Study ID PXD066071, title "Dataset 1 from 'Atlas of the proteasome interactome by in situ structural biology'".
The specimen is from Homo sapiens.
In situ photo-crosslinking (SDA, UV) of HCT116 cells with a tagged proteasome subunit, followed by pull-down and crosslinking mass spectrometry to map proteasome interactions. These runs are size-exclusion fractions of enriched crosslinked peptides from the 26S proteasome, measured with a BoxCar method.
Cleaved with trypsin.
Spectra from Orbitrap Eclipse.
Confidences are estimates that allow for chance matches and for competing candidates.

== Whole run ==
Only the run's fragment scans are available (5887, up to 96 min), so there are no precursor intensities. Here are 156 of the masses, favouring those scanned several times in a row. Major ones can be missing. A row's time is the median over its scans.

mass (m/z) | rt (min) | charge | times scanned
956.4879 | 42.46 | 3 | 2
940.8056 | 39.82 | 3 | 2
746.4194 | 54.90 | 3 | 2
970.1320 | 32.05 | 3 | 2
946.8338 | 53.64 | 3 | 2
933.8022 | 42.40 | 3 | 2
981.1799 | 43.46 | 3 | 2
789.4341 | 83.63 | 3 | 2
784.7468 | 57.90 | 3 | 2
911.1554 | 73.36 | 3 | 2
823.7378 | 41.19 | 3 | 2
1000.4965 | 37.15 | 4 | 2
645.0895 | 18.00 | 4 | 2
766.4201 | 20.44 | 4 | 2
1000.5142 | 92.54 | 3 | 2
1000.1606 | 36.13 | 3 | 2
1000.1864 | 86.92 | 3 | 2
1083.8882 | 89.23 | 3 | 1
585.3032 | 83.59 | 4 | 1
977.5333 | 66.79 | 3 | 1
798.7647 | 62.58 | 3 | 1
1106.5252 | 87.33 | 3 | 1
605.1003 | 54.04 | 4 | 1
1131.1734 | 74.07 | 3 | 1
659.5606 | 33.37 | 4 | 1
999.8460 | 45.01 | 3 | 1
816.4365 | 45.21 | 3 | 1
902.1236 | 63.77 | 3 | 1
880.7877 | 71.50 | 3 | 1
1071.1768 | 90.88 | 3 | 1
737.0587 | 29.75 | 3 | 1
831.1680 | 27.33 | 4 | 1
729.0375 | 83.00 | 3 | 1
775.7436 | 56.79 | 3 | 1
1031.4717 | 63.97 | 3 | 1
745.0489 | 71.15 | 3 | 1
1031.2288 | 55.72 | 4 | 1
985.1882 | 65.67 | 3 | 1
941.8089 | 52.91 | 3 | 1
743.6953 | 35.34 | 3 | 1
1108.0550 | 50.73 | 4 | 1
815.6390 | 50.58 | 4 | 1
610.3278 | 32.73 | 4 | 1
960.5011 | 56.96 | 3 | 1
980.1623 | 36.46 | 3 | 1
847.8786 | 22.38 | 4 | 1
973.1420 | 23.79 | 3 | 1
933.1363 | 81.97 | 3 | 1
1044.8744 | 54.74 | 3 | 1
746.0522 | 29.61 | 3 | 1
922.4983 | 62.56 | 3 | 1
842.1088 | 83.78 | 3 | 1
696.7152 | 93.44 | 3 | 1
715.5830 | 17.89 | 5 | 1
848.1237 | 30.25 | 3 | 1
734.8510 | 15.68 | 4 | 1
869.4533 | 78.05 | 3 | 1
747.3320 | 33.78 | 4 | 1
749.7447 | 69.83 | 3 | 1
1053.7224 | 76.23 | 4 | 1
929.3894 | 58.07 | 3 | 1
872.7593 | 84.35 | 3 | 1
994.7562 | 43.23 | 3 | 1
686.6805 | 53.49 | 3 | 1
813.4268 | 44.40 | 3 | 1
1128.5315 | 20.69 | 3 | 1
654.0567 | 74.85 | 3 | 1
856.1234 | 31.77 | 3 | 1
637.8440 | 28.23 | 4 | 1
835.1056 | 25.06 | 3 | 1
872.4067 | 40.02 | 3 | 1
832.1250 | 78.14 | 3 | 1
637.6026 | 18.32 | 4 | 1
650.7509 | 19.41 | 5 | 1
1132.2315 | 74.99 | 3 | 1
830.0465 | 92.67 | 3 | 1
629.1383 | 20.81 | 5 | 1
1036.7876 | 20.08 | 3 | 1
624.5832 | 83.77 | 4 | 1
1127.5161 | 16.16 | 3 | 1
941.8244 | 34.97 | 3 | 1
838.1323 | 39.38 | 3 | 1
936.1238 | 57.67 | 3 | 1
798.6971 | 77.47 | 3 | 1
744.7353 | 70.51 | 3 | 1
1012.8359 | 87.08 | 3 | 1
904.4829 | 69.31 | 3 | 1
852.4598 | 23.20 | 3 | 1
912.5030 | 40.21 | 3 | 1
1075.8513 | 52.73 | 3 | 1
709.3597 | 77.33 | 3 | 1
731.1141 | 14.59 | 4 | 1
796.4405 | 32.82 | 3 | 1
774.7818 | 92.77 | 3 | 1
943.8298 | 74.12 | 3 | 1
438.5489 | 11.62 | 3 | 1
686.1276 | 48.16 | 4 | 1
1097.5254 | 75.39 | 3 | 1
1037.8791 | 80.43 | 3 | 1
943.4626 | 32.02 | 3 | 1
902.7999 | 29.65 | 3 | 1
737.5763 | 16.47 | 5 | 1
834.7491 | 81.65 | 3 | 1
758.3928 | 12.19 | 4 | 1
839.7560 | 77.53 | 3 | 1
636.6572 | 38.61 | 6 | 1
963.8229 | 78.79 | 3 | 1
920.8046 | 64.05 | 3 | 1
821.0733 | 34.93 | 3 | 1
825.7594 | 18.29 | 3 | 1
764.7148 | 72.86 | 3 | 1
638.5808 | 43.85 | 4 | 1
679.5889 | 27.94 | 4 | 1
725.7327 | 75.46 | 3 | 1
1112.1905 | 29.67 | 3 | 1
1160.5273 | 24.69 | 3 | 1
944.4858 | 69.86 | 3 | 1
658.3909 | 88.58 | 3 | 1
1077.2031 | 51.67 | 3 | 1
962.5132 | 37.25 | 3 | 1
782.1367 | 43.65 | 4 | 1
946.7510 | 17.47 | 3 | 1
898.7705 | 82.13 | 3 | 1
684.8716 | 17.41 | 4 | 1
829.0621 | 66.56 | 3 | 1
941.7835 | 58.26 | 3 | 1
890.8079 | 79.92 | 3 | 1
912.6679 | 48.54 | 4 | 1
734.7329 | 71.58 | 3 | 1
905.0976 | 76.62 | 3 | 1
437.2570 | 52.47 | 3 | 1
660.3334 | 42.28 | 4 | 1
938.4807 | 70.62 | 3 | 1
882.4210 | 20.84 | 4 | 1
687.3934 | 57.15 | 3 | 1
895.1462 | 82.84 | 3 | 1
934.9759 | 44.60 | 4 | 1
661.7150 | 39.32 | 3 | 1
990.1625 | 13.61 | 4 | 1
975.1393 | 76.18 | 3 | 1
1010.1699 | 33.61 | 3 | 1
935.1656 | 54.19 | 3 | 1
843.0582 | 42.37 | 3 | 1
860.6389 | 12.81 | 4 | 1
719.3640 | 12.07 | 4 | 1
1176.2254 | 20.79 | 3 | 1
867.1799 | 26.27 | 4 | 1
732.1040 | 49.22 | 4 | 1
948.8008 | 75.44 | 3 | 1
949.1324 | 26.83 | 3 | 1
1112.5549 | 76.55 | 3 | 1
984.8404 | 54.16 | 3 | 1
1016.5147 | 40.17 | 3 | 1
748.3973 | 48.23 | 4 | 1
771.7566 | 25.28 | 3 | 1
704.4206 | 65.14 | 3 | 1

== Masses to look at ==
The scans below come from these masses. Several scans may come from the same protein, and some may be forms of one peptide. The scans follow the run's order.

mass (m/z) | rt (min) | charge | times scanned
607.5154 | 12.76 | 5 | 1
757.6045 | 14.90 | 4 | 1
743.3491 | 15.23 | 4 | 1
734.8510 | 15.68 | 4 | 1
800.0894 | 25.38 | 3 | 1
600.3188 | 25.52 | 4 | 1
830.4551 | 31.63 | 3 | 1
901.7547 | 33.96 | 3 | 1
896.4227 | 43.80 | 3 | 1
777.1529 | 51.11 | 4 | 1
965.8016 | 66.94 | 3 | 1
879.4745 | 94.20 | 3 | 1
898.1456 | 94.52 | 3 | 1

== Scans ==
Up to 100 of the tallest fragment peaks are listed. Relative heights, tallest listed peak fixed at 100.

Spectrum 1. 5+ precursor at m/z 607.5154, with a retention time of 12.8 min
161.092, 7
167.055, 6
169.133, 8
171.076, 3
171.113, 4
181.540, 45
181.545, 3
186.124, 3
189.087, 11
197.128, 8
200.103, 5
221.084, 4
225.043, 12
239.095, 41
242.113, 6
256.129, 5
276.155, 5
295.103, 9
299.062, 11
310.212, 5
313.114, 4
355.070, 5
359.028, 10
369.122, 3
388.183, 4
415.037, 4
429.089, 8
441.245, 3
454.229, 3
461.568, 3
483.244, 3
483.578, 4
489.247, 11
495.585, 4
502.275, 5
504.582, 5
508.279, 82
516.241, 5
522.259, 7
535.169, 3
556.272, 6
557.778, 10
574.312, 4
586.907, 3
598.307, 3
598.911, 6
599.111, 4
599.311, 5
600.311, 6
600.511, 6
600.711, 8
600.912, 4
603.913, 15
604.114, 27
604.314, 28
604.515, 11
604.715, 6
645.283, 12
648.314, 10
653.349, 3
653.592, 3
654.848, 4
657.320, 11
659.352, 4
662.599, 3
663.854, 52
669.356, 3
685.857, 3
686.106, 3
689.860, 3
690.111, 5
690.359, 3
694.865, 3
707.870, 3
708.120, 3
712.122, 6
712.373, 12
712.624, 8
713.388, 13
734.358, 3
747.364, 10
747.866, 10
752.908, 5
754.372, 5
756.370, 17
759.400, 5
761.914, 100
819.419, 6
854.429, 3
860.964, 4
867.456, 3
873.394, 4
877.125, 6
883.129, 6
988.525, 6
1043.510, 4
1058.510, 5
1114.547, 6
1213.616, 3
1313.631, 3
Marked peaks: 761.914 [y14 2+] | 508.279 [y14 3+] | 663.854 [y12 2+] | 604.314 [precursor-NH3 5+ isotope] | 604.114 [precursor-NH3 5+] | 756.370 [b15 2+] | 603.913 [precursor-H2O 5+] | 713.388 [y13 2+] | 645.283 [b6] | 657.320 [b13 2+] | 189.087 [b2] | 604.515 [precursor-NH3 5+ 2nd isotope] | 557.778 [y10 2+] | 747.866 [b15-H2O 2+ isotope] | 747.364 [b15-H2O 2+] | 648.314 [b13-H2O 2+] | 197.128 [internal-PV] | 169.133 [internal-PV-CO] | 161.092 [a2] | 522.259 [y9 2+] | 1114.547 [y10] | 604.715 [precursor-NH3 5+ 3rd isotope] | 819.419 [y7] | 877.125 [b26 3+] | 988.525 [y19 2+] | 242.113 [b3-H2O] | 310.212 [internal-PVI] | 276.155 [y2] | 516.241 [b5] | 1058.510 [b10] | 759.400 [y22 3+] | 256.129 [internal-PAS] | 752.908 [y14-H2O 2+] | 200.103 [internal-AQ] | 654.848 [y12-H2O 2+] | 1043.510 [y9] | 659.352 [y19 3+] | 860.964 [y16 2+] | 388.183 [b4] | 873.394 [b8] | 574.312 [y16 3+] | 171.113 [internal-VA] | 171.076 [b2-H2O] | 186.124 [internal-GK] | 454.229 [internal-PASPT] | 854.429 [b17 2+] | 598.307 [y11-H2O 2+] | 1213.616 [y11] | 1313.631 [b13]
Best match: STAQQELDGKPASPTPVIVASHTANKEEK (confident, 99%)

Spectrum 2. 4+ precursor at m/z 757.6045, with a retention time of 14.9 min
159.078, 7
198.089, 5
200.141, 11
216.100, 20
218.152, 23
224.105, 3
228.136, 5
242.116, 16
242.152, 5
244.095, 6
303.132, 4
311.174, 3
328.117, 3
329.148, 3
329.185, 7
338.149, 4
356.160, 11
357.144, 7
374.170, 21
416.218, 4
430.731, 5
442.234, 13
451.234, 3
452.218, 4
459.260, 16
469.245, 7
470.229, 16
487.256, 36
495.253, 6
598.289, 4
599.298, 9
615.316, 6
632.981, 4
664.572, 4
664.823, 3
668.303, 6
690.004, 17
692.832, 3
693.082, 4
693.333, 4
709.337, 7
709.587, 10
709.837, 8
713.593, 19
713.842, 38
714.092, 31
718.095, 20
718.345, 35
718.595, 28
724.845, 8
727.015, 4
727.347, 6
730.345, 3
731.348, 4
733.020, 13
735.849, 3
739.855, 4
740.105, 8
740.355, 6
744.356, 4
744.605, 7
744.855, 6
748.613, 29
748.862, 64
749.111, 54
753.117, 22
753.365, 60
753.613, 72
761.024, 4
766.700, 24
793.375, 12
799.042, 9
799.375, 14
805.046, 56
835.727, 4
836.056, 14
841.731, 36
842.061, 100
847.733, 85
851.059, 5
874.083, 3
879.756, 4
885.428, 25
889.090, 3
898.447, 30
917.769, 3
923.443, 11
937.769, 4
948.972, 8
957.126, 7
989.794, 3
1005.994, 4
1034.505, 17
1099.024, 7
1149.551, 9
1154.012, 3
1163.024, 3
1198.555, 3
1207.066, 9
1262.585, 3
Marked peaks: 847.733 [y22 3+] | 753.613 [precursor-NH3 4+ isotope] | 753.365 [precursor-NH3 4+] | 805.046 [y21 3+] | 487.256 [b5] | 718.345 [y25 4+ isotope] | 898.447 [y15 2+] | 718.595 [y25 4+ 2nd isotope] | 885.428 [y23 3+] | 766.700 [y20 3+] | 218.152 [y2] | 753.117 [precursor-H2O 4+] | 374.170 [b4] | 718.095 [y25 4+] | 690.004 [y18 3+] | 1034.505 [y18 2+] | 459.260 [a5] | 470.229 [b5-NH3] | 242.116 [b3-H2O] | 733.020 [y19 3+] | 793.375 [y13 2+] | 356.160 [b4-H2O] | 923.443 [y24 3+] | 200.141 [y2-H2O] | 1207.066 [y21 2+] | 1149.551 [y20 2+] | 599.298 [y15 3+] | 948.972 [y16 2+] | 724.845 [y12 2+] | 740.105 [y26 4+ isotope] | 329.185 [y3-H2O] | 159.078 [b2] | 469.245 [b5-H2O] | 957.126 [y25 3+] | 357.144 [b4-NH3] | 1099.024 [y19 2+] | 495.253 [y8 2+] | 668.303 [y11 2+] | 740.355 [y26 4+ 2nd isotope] | 615.316 [b6] | 430.731 [y7 2+] | 598.289 [b6-NH3] | 693.082 [y24 4+ isotope] | 1005.994 [y17 2+] | 739.855 [y26 4+] | 632.981 [y16 3+] | 693.333 [y24 4+ 2nd isotope] | 303.132 [internal-STN] | 416.218 [internal-STNI] | 1198.555 [y21-NH3 2+] | 730.345 [b7] | 692.832 [y24 4+] | 1262.585 [y22-NH3 2+]
Best match: ASTNIQDTEGNTPLHLAC[Carbamidomethyl]DEERVEEAK (confident, 99%)

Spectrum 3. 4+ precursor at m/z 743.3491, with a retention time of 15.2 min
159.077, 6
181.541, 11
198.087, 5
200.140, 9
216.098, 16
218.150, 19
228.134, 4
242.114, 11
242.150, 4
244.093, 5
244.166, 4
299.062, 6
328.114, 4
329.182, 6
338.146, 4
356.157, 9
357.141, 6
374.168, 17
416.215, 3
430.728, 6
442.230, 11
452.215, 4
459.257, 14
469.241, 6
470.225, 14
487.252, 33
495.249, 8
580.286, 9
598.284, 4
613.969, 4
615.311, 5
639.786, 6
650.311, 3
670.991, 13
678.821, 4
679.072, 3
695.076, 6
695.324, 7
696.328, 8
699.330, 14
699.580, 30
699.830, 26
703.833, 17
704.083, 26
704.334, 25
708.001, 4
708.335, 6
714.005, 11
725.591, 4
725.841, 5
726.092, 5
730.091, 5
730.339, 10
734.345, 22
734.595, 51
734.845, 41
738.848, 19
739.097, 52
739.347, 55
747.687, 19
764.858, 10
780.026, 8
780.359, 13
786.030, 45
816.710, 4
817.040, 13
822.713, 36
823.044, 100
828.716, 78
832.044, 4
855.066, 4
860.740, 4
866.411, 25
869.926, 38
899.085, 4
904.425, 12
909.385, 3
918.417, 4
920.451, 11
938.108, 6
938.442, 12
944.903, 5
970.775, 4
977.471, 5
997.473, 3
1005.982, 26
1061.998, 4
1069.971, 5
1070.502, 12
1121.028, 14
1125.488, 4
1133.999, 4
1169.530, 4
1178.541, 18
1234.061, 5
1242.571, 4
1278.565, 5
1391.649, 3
Compared with scan 2, the neutral mass is about 57.02 Da lighter. Recurring here: that scan's b2, b4, b5, b6, b7, y2, y7 2+ and y8 2+. Shifted by that mass, divided by the ion's charge: that scan's y11 2+ to 639.786, y12 2+ to 696.328, y13 2+ to 764.858, y15 2+ to 869.926, y15 3+ to 580.286.
Marked peaks: 828.716 [y22 3+] | 739.347 [precursor-NH3 4+ isotope] | 739.097 [precursor-NH3 4+] | 786.030 [y21 3+] | 869.926 [y15 2+] | 487.252 [b5] | 1005.982 [y18 2+] | 704.083 [y25 4+ isotope] | 704.334 [y25 4+ 2nd isotope] | 866.411 [y23 3+] | 738.848 [precursor-H2O 4+] | 747.687 [y20 3+] | 218.150 [y2] | 1178.541 [y21 2+] | 374.168 [b4] | 703.833 [y25 4+] | 216.098 [internal-TN] | 470.225 [b5-NH3] | 459.257 [a5] | 1121.028 [y20 2+] | 670.991 [y18 3+] | 904.425 [y24 3+] | 938.442 [y25 3+ isotope] | 1070.502 [y19 2+] | 242.114 [b3-H2O] | 920.451 [y16 2+] | 714.005 [y19 3+] | 764.858 [y13 2+] | 730.339 [b7] | 356.157 [b4-H2O] | 200.140 [y2-H2O] | 580.286 [y15 3+] | 495.249 [y8 2+] | 696.328 [y12 2+] | 938.108 [y25 3+] | 469.241 [b5-H2O] | 430.728 [y7 2+] | 639.786 [y11 2+] | 357.141 [b4-NH3] | 329.182 [y3-H2O] | 159.077 [b2] | 1278.565 [y11] | 977.471 [y17 2+] | 726.092 [y26 4+ 2nd isotope] | 725.841 [y26 4+ isotope] | 615.311 [b6] | 244.093 [internal-QD] | 198.087 [internal-TN-H2O] | 1234.061 [y22-NH3 2+] | 1242.571 [y22 2+] | 613.969 [y16 3+] | 598.284 [b6-NH3] | 918.417 [b25 3+] | 242.150 [internal-IQ] | 725.591 [y26 4+] | 1061.998 [y19-NH3 2+] | 1169.530 [y21-H2O 2+] | 228.134 [internal-NI] | 997.473 [y18-NH3 2+] | 1391.649 [y12] | 416.215 [internal-STNI]
Best match: ASTNIQDTEGNTPLHLACDEERVEEAK (confident, 99%)

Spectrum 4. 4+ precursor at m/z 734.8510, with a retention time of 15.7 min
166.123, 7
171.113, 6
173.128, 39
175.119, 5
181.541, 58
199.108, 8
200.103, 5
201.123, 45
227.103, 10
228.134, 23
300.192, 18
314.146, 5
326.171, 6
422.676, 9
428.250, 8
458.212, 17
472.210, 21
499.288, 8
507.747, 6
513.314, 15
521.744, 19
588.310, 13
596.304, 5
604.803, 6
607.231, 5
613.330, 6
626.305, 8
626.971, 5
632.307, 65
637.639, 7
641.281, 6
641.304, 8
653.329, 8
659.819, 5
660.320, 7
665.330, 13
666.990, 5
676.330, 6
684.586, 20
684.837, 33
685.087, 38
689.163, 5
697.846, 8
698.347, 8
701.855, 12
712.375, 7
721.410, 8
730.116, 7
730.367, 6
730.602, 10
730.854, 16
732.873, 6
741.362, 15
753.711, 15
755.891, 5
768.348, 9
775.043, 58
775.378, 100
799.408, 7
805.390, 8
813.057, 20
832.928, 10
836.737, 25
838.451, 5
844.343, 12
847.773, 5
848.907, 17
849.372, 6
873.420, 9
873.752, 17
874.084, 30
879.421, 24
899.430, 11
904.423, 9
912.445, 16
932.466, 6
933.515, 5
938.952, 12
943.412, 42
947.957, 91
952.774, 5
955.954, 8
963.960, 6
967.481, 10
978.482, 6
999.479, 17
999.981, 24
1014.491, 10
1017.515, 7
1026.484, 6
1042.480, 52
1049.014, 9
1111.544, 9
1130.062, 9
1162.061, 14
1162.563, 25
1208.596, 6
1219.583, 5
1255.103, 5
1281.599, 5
Marked peaks: 947.957 [y18 2+] | 632.307 [y18 3+] | 1042.480 [b10] | 943.412 [b9] | 228.134 [internal-AGV] | 472.210 [b9 2+] | 521.744 [b10 2+] | 848.907 [y16 2+] | 513.314 [y5] | 741.362 [y14 2+] | 665.330 [y19 3+] | 844.343 [b8] | 938.952 [y18-H2O 2+] | 899.430 [y17 2+] | 1014.491 [a10] | 422.676 [b8 2+] | 698.347 [y20 3+] | 641.304 [y12 2+] | 697.846 [y13 2+] | 805.390 [y15 2+] | 721.410 [y7] | 978.482 [b10-CH4SO] | 175.119 [y1] | 1281.599 [y12]
Best match: M[Oxidation]C[Carbamidomethyl]LAHSAGVVPTSQSLADMQDHAPAIGR (probable, 90%)

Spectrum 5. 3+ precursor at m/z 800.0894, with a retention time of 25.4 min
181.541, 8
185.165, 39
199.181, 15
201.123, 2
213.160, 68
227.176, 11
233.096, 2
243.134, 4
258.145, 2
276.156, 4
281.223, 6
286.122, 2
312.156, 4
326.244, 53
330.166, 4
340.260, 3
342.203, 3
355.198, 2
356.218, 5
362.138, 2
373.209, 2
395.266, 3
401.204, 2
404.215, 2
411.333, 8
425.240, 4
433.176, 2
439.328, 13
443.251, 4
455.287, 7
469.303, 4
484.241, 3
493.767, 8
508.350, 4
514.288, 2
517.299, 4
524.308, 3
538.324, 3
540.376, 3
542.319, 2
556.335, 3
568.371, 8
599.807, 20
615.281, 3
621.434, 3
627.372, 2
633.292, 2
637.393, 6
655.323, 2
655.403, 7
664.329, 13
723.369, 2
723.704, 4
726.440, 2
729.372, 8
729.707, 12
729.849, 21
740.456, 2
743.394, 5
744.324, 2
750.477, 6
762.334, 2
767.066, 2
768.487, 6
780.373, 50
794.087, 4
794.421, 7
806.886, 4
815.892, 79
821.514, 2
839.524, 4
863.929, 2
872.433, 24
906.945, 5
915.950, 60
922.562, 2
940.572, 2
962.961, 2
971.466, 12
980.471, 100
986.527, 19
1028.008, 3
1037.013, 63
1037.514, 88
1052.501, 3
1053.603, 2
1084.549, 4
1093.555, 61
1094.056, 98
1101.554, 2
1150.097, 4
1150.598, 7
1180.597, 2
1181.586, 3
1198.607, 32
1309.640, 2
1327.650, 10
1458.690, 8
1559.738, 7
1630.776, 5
Marked peaks: 980.471 [y17 2+] | 1094.056 [y19 2+ isotope] | 1037.514 [y18 2+ isotope] | 815.892 [y14 2+] | 213.160 [b2] | 1037.013 [y18 2+] | 1093.555 [y19 2+] | 915.950 [y16 2+] | 326.244 [b3] | 780.373 [y13 2+] | 185.165 [a2] | 1198.607 [y10] | 872.433 [y15 2+] | 729.849 [y12 2+] | 599.807 [y10 2+] | 986.527 [y8] | 199.181 [internal-LL-CO] | 664.329 [y11 2+] | 439.328 [b4] | 971.466 [y17-H2O 2+] | 729.707 [y19 3+ isotope] | 227.176 [internal-LL] | 1327.650 [y11] | 411.333 [a4] | 729.372 [y19 3+] | 568.371 [b5] | 493.767 [y8 2+] | 1458.690 [y12] | 794.421 [precursor-NH3 3+] | 1559.738 [y13] | 655.403 [b6] | 1150.598 [y20 2+ isotope] | 750.477 [b7-H2O] | 637.393 [b6-H2O] | 768.487 [b7] | 743.394 [y6] | 356.218 [internal-LIE] | 1630.776 [y14] | 906.945 [y16-H2O 2+] | 839.524 [b8] | 243.134 [internal-IE] | 806.886 [y14-H2O 2+] | 1084.549 [y19-H2O 2+] | 517.299 [y4] | 443.251 [internal-LIES] | 312.156 [internal-IES-H2O] | 794.087 [precursor-H2O 3+] | 330.166 [internal-IES] | 276.156 [y2] | 1150.097 [y20 2+] | 469.303 [internal-LLIE] | 1028.008 [y18-H2O 2+] | 540.376 [a5] | 1181.586 [y10-NH3] | 340.260 [internal-LLI] | 922.562 [b9-H2O] | 655.323 [y11-H2O 2+] | 258.145 [y2-H2O] | 821.514 [b8-H2O] | 1309.640 [y11-H2O] | 767.066 [y20 3+] | 940.572 [b9] | 404.215 [y3] | 201.123 [internal-SL] | 233.096 [internal-TM] | 433.176 [internal-ATME] | 1053.603 [b10-H2O] | 401.204 [internal-ESLA] | 1180.597 [y10-H2O] | 362.138 [internal-TME] | 1101.554 [y9] | 373.209 [internal-SLAT]
Best match: VLLIESLATMEPDSRPELQEK (confident, 99%)

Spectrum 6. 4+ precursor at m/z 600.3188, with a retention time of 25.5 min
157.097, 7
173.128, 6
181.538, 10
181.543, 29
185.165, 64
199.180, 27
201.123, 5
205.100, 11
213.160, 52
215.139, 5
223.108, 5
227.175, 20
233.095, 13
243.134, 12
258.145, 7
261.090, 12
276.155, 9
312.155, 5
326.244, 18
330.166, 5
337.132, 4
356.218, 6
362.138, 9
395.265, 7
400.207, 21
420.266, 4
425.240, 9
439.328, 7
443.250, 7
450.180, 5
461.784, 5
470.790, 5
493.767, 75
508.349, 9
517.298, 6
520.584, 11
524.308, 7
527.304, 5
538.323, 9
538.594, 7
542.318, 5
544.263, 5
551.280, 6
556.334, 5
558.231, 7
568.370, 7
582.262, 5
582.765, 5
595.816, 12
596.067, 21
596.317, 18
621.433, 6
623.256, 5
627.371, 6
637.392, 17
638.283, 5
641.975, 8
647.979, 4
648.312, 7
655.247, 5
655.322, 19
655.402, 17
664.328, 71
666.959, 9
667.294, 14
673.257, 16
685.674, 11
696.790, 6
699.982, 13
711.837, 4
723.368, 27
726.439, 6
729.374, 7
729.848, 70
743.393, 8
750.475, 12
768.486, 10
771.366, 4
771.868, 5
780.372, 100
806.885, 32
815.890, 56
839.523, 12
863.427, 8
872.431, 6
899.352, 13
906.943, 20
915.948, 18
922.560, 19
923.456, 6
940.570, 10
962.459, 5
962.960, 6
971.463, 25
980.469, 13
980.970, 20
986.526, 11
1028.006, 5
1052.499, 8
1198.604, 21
The same neutral mass as scan 5, in a different charge state and at about the same time. Shared peaks include that scan's y11 2+, y12 2+, y13 2+, y14 2+, y15 2+, y16 2+, y17 2+ and y19 3+.
Marked peaks: 780.372 [y13 2+] | 493.767 [y8 2+] | 664.328 [y11 2+] | 729.848 [y12 2+] | 185.165 [a2] | 815.890 [y14 2+] | 213.160 [b2] | 806.885 [y14-H2O 2+] | 199.180 [internal-LL-CO] | 971.463 [y17-H2O 2+] | 1198.604 [y10] | 596.067 [precursor-NH3 4+] | 400.207 [y10 3+] | 906.943 [y16-H2O 2+] | 980.970 [y17 2+ isotope] | 227.175 [internal-LL] | 922.560 [b9-H2O] | 655.322 [y11-H2O 2+] | 326.244 [b3] | 596.317 [precursor-NH3 4+ isotope] | 915.948 [y16 2+] | 637.392 [b6-H2O] | 655.402 [b6] | 980.469 [y17 2+] | 233.095 [internal-TM] | 750.475 [b7-H2O] | 243.134 [internal-IE] | 839.523 [b8] | 261.090 [internal-ME] | 595.816 [precursor-H2O 4+] | 986.526 [y8] | 205.100 [internal-TM-CO] | 520.584 [y13 3+] | 768.486 [b7] | 940.570 [b9] | 276.155 [y2] | 362.138 [internal-TME] | 863.427 [y15-H2O 2+] | 743.393 [y6] | 439.328 [b4] | 258.145 [y2-H2O] | 443.250 [internal-LIES] | 568.370 [b5] | 729.374 [y19 3+] | 517.298 [y4] | 872.431 [y15 2+] | 551.280 [y9 2+] | 356.218 [internal-LIE] | 173.128 [internal-SL-CO] | 544.263 [y14 3+] | 330.166 [internal-IES] | 215.139 [internal-IE-CO] | 312.155 [internal-IES-H2O] | 201.123 [internal-SL] | 1028.006 [y18-H2O 2+] | 771.868 [y13-H2O 2+ isotope] | 771.366 [y13-H2O 2+]
Best match: VLLIESLATMEPDSRPELQEK (confident, 99%)

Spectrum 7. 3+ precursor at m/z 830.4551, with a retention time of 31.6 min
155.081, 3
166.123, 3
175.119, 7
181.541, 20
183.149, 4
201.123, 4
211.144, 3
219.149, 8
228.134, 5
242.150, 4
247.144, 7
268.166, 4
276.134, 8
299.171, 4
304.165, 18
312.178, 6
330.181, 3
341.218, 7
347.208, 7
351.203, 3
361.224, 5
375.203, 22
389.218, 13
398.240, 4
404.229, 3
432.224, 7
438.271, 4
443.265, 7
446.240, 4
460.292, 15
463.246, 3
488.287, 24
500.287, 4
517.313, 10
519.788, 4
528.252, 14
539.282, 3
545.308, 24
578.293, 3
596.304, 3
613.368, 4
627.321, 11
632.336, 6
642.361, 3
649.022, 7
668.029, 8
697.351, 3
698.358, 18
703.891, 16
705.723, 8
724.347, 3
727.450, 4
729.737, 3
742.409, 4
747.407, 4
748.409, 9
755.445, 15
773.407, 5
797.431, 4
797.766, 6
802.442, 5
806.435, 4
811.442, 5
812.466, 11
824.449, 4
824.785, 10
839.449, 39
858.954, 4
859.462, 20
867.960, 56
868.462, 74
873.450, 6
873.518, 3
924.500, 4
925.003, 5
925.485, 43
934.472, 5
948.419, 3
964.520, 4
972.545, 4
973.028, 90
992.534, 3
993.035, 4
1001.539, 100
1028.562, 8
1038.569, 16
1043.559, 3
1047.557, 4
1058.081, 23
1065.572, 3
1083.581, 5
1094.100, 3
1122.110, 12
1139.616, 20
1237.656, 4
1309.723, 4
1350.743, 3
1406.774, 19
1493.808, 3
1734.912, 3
Marked peaks: 1001.539 [y21 2+] | 973.028 [y20 2+] | 868.462 [y8] | 867.960 [y18 2+] | 925.485 [y9] | 839.449 [y17 2+] | 488.287 [b5] | 545.308 [b6] | 1058.081 [y22 2+] | 375.203 [b4] | 1139.616 [y11] | 1406.774 [y14] | 304.165 [b3] | 698.358 [y6] | 1038.569 [y10] | 703.891 [y14 2+] | 755.445 [b8] | 460.292 [a5] | 528.252 [y4] | 389.218 [internal-FGAL] | 1122.110 [y24 2+] | 812.466 [b9] | 627.321 [y5] | 517.313 [a6] | 824.785 [precursor-NH3 3+] | 748.409 [y24 3+] | 276.134 [internal-FGA] | 219.149 [a2] | 347.208 [a4] | 175.119 [y1] | 247.144 [b2] | 341.218 [internal-LGGL] | 312.178 [y2] | 797.766 [y25 3+ isotope] | 228.134 [internal-LGG] | 925.003 [y19 2+ isotope] | 1083.581 [b12] | 811.442 [y7] | 747.407 [y15 2+] | 519.788 [y10 2+] | 993.035 [y21-NH3 2+] | 824.449 [precursor-H2O 3+] | 183.149 [internal-PI-CO] | 268.166 [internal-LGP] | 924.500 [y19 2+] | 1309.723 [y13] | 964.520 [y20-NH3 2+] | 727.450 [a8] | 299.171 [internal-GALG] | 858.954 [y18-H2O 2+] | 1237.656 [b14] | 797.431 [y25 3+] | 242.150 [internal-GAL] | 1065.572 [b12-H2O] | 1734.912 [y18] | 155.081 [internal-GP] | 539.282 [internal-PIGPSS] | 463.246 [y9 2+] | 642.361 [b7] | 992.534 [y21-H2O 2+] | 1350.743 [b15] | 1493.808 [y15] | 211.144 [internal-PI]
Best match: VFGALGPIGPSSPGLTLGGLAVSEHR (confident, 99%)

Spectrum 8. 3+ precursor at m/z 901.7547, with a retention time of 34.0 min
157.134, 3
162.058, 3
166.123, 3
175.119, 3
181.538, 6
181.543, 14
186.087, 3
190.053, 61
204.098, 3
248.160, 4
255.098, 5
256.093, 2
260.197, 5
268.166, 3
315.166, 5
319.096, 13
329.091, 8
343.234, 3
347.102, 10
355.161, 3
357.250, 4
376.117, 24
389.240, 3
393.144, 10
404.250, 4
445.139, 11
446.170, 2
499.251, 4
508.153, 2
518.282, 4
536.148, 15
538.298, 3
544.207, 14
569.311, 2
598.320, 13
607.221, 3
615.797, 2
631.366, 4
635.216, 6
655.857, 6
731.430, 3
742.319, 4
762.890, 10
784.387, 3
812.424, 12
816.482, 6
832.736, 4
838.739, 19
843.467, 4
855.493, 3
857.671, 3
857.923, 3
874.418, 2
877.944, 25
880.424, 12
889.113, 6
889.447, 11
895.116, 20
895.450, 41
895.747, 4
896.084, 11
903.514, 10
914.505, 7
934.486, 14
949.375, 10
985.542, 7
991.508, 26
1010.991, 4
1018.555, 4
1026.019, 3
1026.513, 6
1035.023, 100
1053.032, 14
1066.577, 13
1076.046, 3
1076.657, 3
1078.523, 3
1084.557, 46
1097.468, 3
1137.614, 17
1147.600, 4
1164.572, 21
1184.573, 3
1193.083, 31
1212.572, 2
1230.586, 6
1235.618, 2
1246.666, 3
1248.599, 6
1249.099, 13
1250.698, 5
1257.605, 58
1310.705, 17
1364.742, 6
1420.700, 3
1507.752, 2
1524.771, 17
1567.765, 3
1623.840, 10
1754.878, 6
Marked peaks: 1035.023 [y18 2+] | 190.053 [b1] | 1257.605 [y22 2+] | 1084.557 [y19 2+] | 1193.083 [y21 2+] | 991.508 [y17 2+] | 877.944 [y15 2+] | 376.117 [b3] | 1164.572 [y20 2+] | 838.739 [y22 3+] | 1524.771 [y13] | 1137.614 [y10] | 536.148 [b4] | 934.486 [y16 2+] | 1066.577 [y9] | 1249.099 [y22-NH3 2+] | 319.096 [b2] | 812.424 [y14 2+] | 880.424 [precursor-CH4SO 3+] | 896.084 [precursor-NH3 3+] | 347.102 [internal-EGC[Carbamidomethyl]] | 949.375 [b8] | 903.514 [y8] | 762.890 [y13 2+] | 1623.840 [y14] | 329.091 [internal-EGC[Carbamidomethyl]-H2O] | 635.216 [b5] | 1754.878 [y15] | 1248.599 [y22-H2O 2+] | 1364.742 [y12] | 816.482 [y7] | 1026.513 [y18-NH3 2+] | 260.197 [y2] | 255.098 [b2-CH4SO] | 315.166 [internal-SNL] | 1250.698 [y11] | 631.366 [y5] | 518.282 [y4] | 895.747 [precursor-H2O 3+] | 1076.046 [y19-NH3 2+] | 1184.573 [y21-NH3 2+] | 162.058 [a1] | 607.221 [a5] | 389.240 [y3] | 1026.019 [y18-H2O 2+] | 446.170 [internal-EGC[Carbamidomethyl]V] | 508.153 [a4] | 569.311 [y10 2+] | 1507.752 [y13-NH3]
Best match: [Acetyl]-M[Oxidation]EGC[Carbamidomethyl]VSNLMVC[Carbamidomethyl]NLAYSGKLEELK (confident, 99%)

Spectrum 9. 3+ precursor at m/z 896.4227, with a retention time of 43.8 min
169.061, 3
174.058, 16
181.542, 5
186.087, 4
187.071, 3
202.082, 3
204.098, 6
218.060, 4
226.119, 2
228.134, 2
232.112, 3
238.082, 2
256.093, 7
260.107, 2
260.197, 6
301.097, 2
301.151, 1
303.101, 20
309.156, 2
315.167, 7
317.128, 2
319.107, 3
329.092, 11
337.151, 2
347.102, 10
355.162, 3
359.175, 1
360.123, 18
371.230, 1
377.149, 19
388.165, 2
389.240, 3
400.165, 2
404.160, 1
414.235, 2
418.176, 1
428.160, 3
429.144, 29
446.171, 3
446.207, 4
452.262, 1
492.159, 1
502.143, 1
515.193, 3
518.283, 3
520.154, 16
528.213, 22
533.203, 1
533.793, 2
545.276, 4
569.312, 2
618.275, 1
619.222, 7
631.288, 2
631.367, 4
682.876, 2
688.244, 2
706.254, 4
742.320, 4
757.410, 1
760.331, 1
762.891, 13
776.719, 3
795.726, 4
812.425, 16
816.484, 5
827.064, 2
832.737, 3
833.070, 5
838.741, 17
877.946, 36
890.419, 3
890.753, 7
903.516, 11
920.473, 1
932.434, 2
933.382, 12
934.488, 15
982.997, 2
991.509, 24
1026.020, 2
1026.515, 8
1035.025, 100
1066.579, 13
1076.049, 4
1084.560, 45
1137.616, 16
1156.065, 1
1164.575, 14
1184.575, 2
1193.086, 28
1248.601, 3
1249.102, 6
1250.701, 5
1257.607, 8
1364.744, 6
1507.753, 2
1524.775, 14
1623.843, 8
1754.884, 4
Relative to scan 8, this peptide measures about 16.00 Da lighter. The peaks in common include that scan's y16 2+, y17 2+, y18 2+, y19 2+, y20 2+, y21 2+, y22 2+ and y22 3+. Moved by the same mass: that scan's b1 to 174.058, b2 to 303.101, b3 to 360.123, b4 to 520.154, b5 to 619.222.
Marked peaks: 1035.025 [y18 2+] | 1084.560 [y19 2+] | 877.946 [y15 2+] | 1193.086 [y21 2+] | 991.509 [y17 2+] | 303.101 [b2] | 360.123 [b3] | 838.741 [y22 3+] | 1137.616 [y10] | 520.154 [b4] | 174.058 [b1] | 812.425 [y14 2+] | 934.488 [y16 2+] | 1524.775 [y13] | 1164.575 [y20 2+] | 1066.579 [y9] | 762.891 [y13 2+] | 933.382 [b8] | 903.516 [y8] | 329.092 [internal-EGC[Carbamidomethyl]-H2O] | 347.102 [internal-EGC[Carbamidomethyl]] | 1026.515 [y18-NH3 2+] | 1257.607 [y22 2+] | 1623.843 [y14] | 619.222 [b5] | 890.753 [precursor-NH3 3+] | 315.167 [internal-SNL] | 1364.744 [y12] | 260.197 [y2] | 1249.102 [y22-NH3 2+] | 816.484 [y7] | 1250.701 [y11] | 218.060 [internal-GC[Carbamidomethyl]] | 1076.049 [y19-NH3 2+] | 1754.884 [y15] | 446.207 [internal-SNLM] | 795.726 [y21 3+] | 706.254 [b6] | 631.367 [y5] | 518.283 [y4] | 776.719 [y20 3+] | 187.071 [internal-EG] | 389.240 [y3] | 169.061 [internal-EG-H2O] | 202.082 [internal-SN] | 1248.601 [y22-H2O 2+] | 890.419 [precursor-H2O 3+] | 232.112 [internal-C[Carbamidomethyl]V-CO] | 446.171 [internal-EGC[Carbamidomethyl]V] | 1184.575 [y21-NH3 2+] | 260.107 [internal-C[Carbamidomethyl]V] | 1507.753 [y13-NH3] | 682.876 [y12 2+] | 533.793 [y9 2+] | 317.128 [internal-GC[Carbamidomethyl]V] | 414.235 [internal-VSNL] | 1026.020 [y18-H2O 2+] | 982.997 [y17-NH3 2+] | 228.134 [internal-NL] | 569.312 [y10 2+] | 388.165 [internal-C[Carbamidomethyl]NL] | 688.244 [b6-H2O] | 452.262 [y8 2+] | 404.160 [internal-GC[Carbamidomethyl]VS] | 359.175 [internal-NLM] | 371.230 [y3-H2O] | 301.151 [internal-VSN] | 1156.065 [y20-NH3 2+] | 502.143 [b4-H2O] | 492.159 [a4]
Best match: [Acetyl]-MEGC[Carbamidomethyl]VSNLMVC[Carbamidomethyl]NLAYSGKLEELK (confident, 99%)

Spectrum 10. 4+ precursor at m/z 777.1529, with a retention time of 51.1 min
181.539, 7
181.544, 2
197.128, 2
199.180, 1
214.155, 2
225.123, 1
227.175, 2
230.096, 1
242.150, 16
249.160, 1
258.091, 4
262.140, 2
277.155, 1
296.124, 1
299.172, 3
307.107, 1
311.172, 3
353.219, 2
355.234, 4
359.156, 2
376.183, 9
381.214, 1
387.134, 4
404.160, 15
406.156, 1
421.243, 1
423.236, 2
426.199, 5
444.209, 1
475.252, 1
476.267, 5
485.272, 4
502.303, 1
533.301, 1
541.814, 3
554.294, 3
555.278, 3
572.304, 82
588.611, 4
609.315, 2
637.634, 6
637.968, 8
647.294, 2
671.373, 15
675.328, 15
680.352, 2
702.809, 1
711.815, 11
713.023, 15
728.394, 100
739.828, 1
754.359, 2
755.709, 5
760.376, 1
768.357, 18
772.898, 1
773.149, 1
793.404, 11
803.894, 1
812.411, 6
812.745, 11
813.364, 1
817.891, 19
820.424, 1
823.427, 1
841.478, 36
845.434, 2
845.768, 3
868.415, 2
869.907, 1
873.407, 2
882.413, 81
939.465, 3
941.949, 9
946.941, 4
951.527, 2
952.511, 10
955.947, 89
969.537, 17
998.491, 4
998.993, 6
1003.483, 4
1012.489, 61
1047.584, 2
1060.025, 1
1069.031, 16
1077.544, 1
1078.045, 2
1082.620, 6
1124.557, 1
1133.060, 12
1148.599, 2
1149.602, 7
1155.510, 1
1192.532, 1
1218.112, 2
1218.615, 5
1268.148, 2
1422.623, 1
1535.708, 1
Marked peaks: 728.394 [y7] | 955.947 [b17 2+] | 572.304 [y5] | 882.413 [b16 2+] | 1012.489 [b18 2+] | 841.478 [y8] | 817.891 [b15 2+] | 768.357 [b14 2+] | 969.537 [y9] | 1069.031 [b19 2+] | 242.150 [internal-LQ] | 713.023 [b19 3+] | 671.373 [y6] | 675.328 [b18 3+] | 1133.060 [b20 2+] | 793.404 [b21 3+] | 812.745 [b22 3+ isotope] | 711.815 [b13 2+] | 952.511 [y9-NH3] | 376.183 [y3] | 637.968 [b17 3+ isotope] | 812.411 [b22 3+] | 1082.620 [y10] | 637.634 [b17 3+] | 426.199 [internal-PVND] | 476.267 [y9-H2O 2+] | 755.709 [b20 3+] | 1218.615 [b22 2+ isotope] | 485.272 [y9 2+] | 355.234 [internal-LLQ] | 946.941 [b17-H2O 2+] | 588.611 [b16 3+] | 1003.483 [b18-H2O 2+] | 555.278 [y5-NH3] | 299.172 [internal-QLG] | 554.294 [y5-H2O] | 311.172 [internal-PVN] | 845.768 [b23 3+ isotope] | 541.814 [y10 2+] | 423.236 [b4] | 262.140 [y2] | 609.315 [b5] | 873.407 [b16-H2O 2+] | 214.155 [internal-LQ-CO] | 197.128 [internal-VP] | 1218.112 [b22 2+] | 227.175 [internal-LL] | 353.219 [internal-GVPV] | 680.352 [b6] | 359.156 [y3-NH3] | 647.294 [b12 2+] | 951.527 [y9-H2O] | 845.434 [b23 3+] | 475.252 [y4] | 421.243 [y8 2+] | 702.809 [b13-H2O 2+] | 199.180 [internal-LL-CO] | 772.898 [precursor-NH3 4+] | 773.149 [precursor-NH3 4+ isotope] | 1192.532 [b11] | 533.301 [y10-NH3 2+] | 502.303 [internal-FLLQ] | 1535.708 [b14] | 1060.025 [b19-H2O 2+] | 1124.557 [b20-NH3 2+] | 1422.623 [b13]
Best match: TALHWAC[Carbamidomethyl]SAGHTEIVEFLLQLGVPVNDK (confident, 99%)

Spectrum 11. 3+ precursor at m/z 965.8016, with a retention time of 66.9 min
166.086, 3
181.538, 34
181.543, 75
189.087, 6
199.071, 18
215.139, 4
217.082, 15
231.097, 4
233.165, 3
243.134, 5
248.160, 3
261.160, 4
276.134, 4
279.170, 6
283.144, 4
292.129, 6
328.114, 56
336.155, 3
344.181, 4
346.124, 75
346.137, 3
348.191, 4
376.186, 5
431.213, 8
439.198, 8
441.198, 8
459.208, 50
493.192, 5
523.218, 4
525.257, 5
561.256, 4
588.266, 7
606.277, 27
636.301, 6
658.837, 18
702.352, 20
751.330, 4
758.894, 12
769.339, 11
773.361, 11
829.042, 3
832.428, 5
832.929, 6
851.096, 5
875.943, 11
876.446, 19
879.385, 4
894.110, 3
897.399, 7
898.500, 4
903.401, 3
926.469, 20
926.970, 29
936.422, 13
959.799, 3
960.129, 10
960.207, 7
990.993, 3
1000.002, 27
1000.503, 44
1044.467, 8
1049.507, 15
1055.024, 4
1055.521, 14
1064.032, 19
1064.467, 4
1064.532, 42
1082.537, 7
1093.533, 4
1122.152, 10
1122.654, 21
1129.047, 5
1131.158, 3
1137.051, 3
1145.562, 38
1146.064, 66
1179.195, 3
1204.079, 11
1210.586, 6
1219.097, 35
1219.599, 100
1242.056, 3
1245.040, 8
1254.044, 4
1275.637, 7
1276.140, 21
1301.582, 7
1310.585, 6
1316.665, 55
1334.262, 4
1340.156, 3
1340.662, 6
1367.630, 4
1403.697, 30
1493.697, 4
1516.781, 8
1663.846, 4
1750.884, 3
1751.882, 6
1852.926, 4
Marked peaks: 346.124 [b3] | 1146.064 [y19 2+ isotope] | 328.114 [b3-H2O] | 1316.665 [y11] | 459.208 [b4] | 1000.503 [y17 2+ isotope] | 1064.532 [y18 2+ isotope] | 1145.562 [y19 2+] | 1219.097 [y20 2+] | 1403.697 [y12] | 926.970 [y16 2+ isotope] | 1000.002 [y17 2+] | 606.277 [b5] | 702.352 [y12 2+] | 926.469 [y16 2+] | 1064.032 [y18 2+] | 876.446 [y15 2+ isotope] | 199.071 [b2-H2O] | 658.837 [y11 2+] | 217.082 [b2] | 1049.507 [y8] | 1055.521 [y18-NH3 2+] | 936.422 [y7] | 758.894 [y13 2+] | 773.361 [y6] | 875.943 [y15 2+] | 769.339 [b6] | 960.129 [precursor-NH3 3+] | 431.213 [a4] | 439.198 [internal-FYQ] | 1044.467 [b8] | 1516.781 [y13] | 441.198 [b4-H2O] | 588.266 [b5-H2O] | 897.399 [b7] | 1275.637 [y21 2+] | 189.087 [a2] | 292.129 [internal-YQ] | 832.929 [y14 2+ isotope] | 1340.662 [y22 2+ isotope] | 1751.882 [y15 isotope] | 636.301 [y5] | 832.428 [y14 2+] | 243.134 [internal-EI] | 525.257 [y8 2+] | 1663.846 [y14] | 348.191 [internal-SFL] | 215.139 [internal-LT] | 276.134 [internal-QF] | 879.385 [b7-H2O] | 231.097 [internal-TE] | 261.160 [internal-IF] | 344.181 [internal-TEI] | 751.330 [b6-H2O] | 1055.024 [y18-H2O 2+] | 1340.156 [y22 2+] | 233.165 [internal-IF-CO] | 1750.884 [y15] | 248.160 [y2] | 1137.051 [y19-NH3 2+] | 990.993 [y17-H2O 2+] | 336.155 [internal-FTS] | 959.799 [precursor-H2O 3+]
Best match: DTEIFYQFTSFLSPGIIYHC[Carbamidomethyl]DLTK (confident, 99%)

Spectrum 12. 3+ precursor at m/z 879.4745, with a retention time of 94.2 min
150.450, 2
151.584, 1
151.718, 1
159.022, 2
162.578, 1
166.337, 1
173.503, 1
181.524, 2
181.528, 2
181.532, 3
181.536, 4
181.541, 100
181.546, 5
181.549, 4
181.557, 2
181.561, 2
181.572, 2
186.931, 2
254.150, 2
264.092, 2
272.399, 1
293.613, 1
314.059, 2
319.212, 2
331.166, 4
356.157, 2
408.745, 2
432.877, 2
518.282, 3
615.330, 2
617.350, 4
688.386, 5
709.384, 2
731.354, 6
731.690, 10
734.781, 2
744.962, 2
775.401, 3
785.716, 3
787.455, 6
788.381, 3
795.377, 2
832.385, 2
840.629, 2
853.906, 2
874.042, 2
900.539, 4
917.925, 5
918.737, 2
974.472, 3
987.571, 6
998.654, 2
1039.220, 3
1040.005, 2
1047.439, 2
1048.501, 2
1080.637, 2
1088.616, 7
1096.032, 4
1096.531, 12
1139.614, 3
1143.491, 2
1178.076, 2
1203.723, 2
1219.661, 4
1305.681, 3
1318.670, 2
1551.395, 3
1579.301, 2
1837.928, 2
Marked peaks: 1088.616 [y10] | 987.571 [y9] | 787.455 [y7] | 688.386 [y6] | 1219.661 [y11] | 617.350 [y5] | 900.539 [y8] | 518.282 [y4] | 1139.614 [y21 2+] | 254.150 [b3-H2O]
Best match: ASLSPVIYDSLTGLMTSLVAVELEK (probable, 90%)

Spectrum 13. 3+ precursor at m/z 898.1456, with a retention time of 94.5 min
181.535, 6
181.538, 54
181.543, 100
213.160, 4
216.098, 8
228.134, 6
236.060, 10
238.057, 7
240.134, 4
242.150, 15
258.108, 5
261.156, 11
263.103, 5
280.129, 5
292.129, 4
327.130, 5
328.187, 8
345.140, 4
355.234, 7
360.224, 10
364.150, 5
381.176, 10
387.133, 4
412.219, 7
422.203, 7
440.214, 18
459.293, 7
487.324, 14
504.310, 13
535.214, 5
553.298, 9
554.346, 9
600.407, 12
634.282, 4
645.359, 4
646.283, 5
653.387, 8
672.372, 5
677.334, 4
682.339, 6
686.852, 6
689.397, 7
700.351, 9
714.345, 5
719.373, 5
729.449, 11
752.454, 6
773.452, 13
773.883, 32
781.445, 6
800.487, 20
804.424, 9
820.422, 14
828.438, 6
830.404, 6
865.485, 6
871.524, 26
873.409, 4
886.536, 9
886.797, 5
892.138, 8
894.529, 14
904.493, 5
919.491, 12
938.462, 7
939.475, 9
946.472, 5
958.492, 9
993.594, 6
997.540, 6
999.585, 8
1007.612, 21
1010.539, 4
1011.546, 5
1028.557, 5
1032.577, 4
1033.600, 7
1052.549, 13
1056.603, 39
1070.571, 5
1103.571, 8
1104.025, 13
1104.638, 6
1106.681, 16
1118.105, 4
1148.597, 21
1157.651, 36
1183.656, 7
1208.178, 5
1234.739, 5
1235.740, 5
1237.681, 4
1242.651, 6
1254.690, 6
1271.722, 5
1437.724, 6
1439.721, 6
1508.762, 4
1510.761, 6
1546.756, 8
Marked peaks: 1007.612 [b9] | 1106.681 [b10] | 242.150 [b2] | 894.529 [b8] | 1052.549 [y10] | 381.176 [y3] | 892.138 [precursor-H2O 3+] | 355.234 [b3] | 938.462 [y9-NH3] | 781.445 [b7] | 263.103 [y2-NH3] | 714.345 [y6] | 1235.740 [b11 isotope] | 364.150 [y3-NH3] | 280.129 [y2] | 1234.739 [b11]
Best match: IQLPVETLLVQYQDPAAVSFVTNF (probable, 90%)

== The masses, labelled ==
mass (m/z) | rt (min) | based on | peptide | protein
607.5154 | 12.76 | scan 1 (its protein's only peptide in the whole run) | STAQQELDGKPASPTPVIVASHTANKEEK | COPB2 (rests on one peptide)
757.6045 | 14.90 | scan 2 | ASTNIQDTEGNTPLHLAC[Carbamidomethyl]DEERVEEAK | PSMD10
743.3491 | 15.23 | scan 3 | ASTNIQDTEGNTPLHLACDEERVEEAK | PSMD10
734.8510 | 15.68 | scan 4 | M[Oxidation]C[Carbamidomethyl]LAHSAGVVPTSQSLADMQDHAPAIGR | ECPAS
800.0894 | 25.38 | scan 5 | VLLIESLATMEPDSRPELQEK | ECPAS
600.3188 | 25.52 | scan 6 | VLLIESLATMEPDSRPELQEK | ECPAS
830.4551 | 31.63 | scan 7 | VFGALGPIGPSSPGLTLGGLAVSEHR | PTOV1
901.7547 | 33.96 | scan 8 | [Acetyl]-M[Oxidation]EGC[Carbamidomethyl]VSNLMVC[Carbamidomethyl]NLAYSGKLEELK | PSMD10
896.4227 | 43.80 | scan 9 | [Acetyl]-MEGC[Carbamidomethyl]VSNLMVC[Carbamidomethyl]NLAYSGKLEELK | PSMD10
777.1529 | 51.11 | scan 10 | TALHWAC[Carbamidomethyl]SAGHTEIVEFLLQLGVPVNDK | PSMD10
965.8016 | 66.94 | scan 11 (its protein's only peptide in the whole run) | DTEIFYQFTSFLSPGIIYHC[Carbamidomethyl]DLTK | PREP (rests on one peptide)
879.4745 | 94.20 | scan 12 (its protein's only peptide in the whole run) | ASLSPVIYDSLTGLMTSLVAVELEK | COG4 (rests on one peptide)
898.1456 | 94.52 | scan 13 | IQLPVETLLVQYQDPAAVSFVTNF | ECPAS

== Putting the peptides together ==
- Scans 2, 3, 8, 9 and 10: 3 peptides of 26S proteasome non-ATPase regulatory subunit 10 (PSMD10, O75832). These scans cover residues 1-23, 42-69 and 163-189 of its 226 residues.
- Scans 4, 5, 6 and 13: 3 peptides of Proteasome adapter and scaffold protein ECM29 (ECPAS, Q5VYK3). These scans cover residues 75-98, 601-628 and 1813-1833 of its 1845 residues.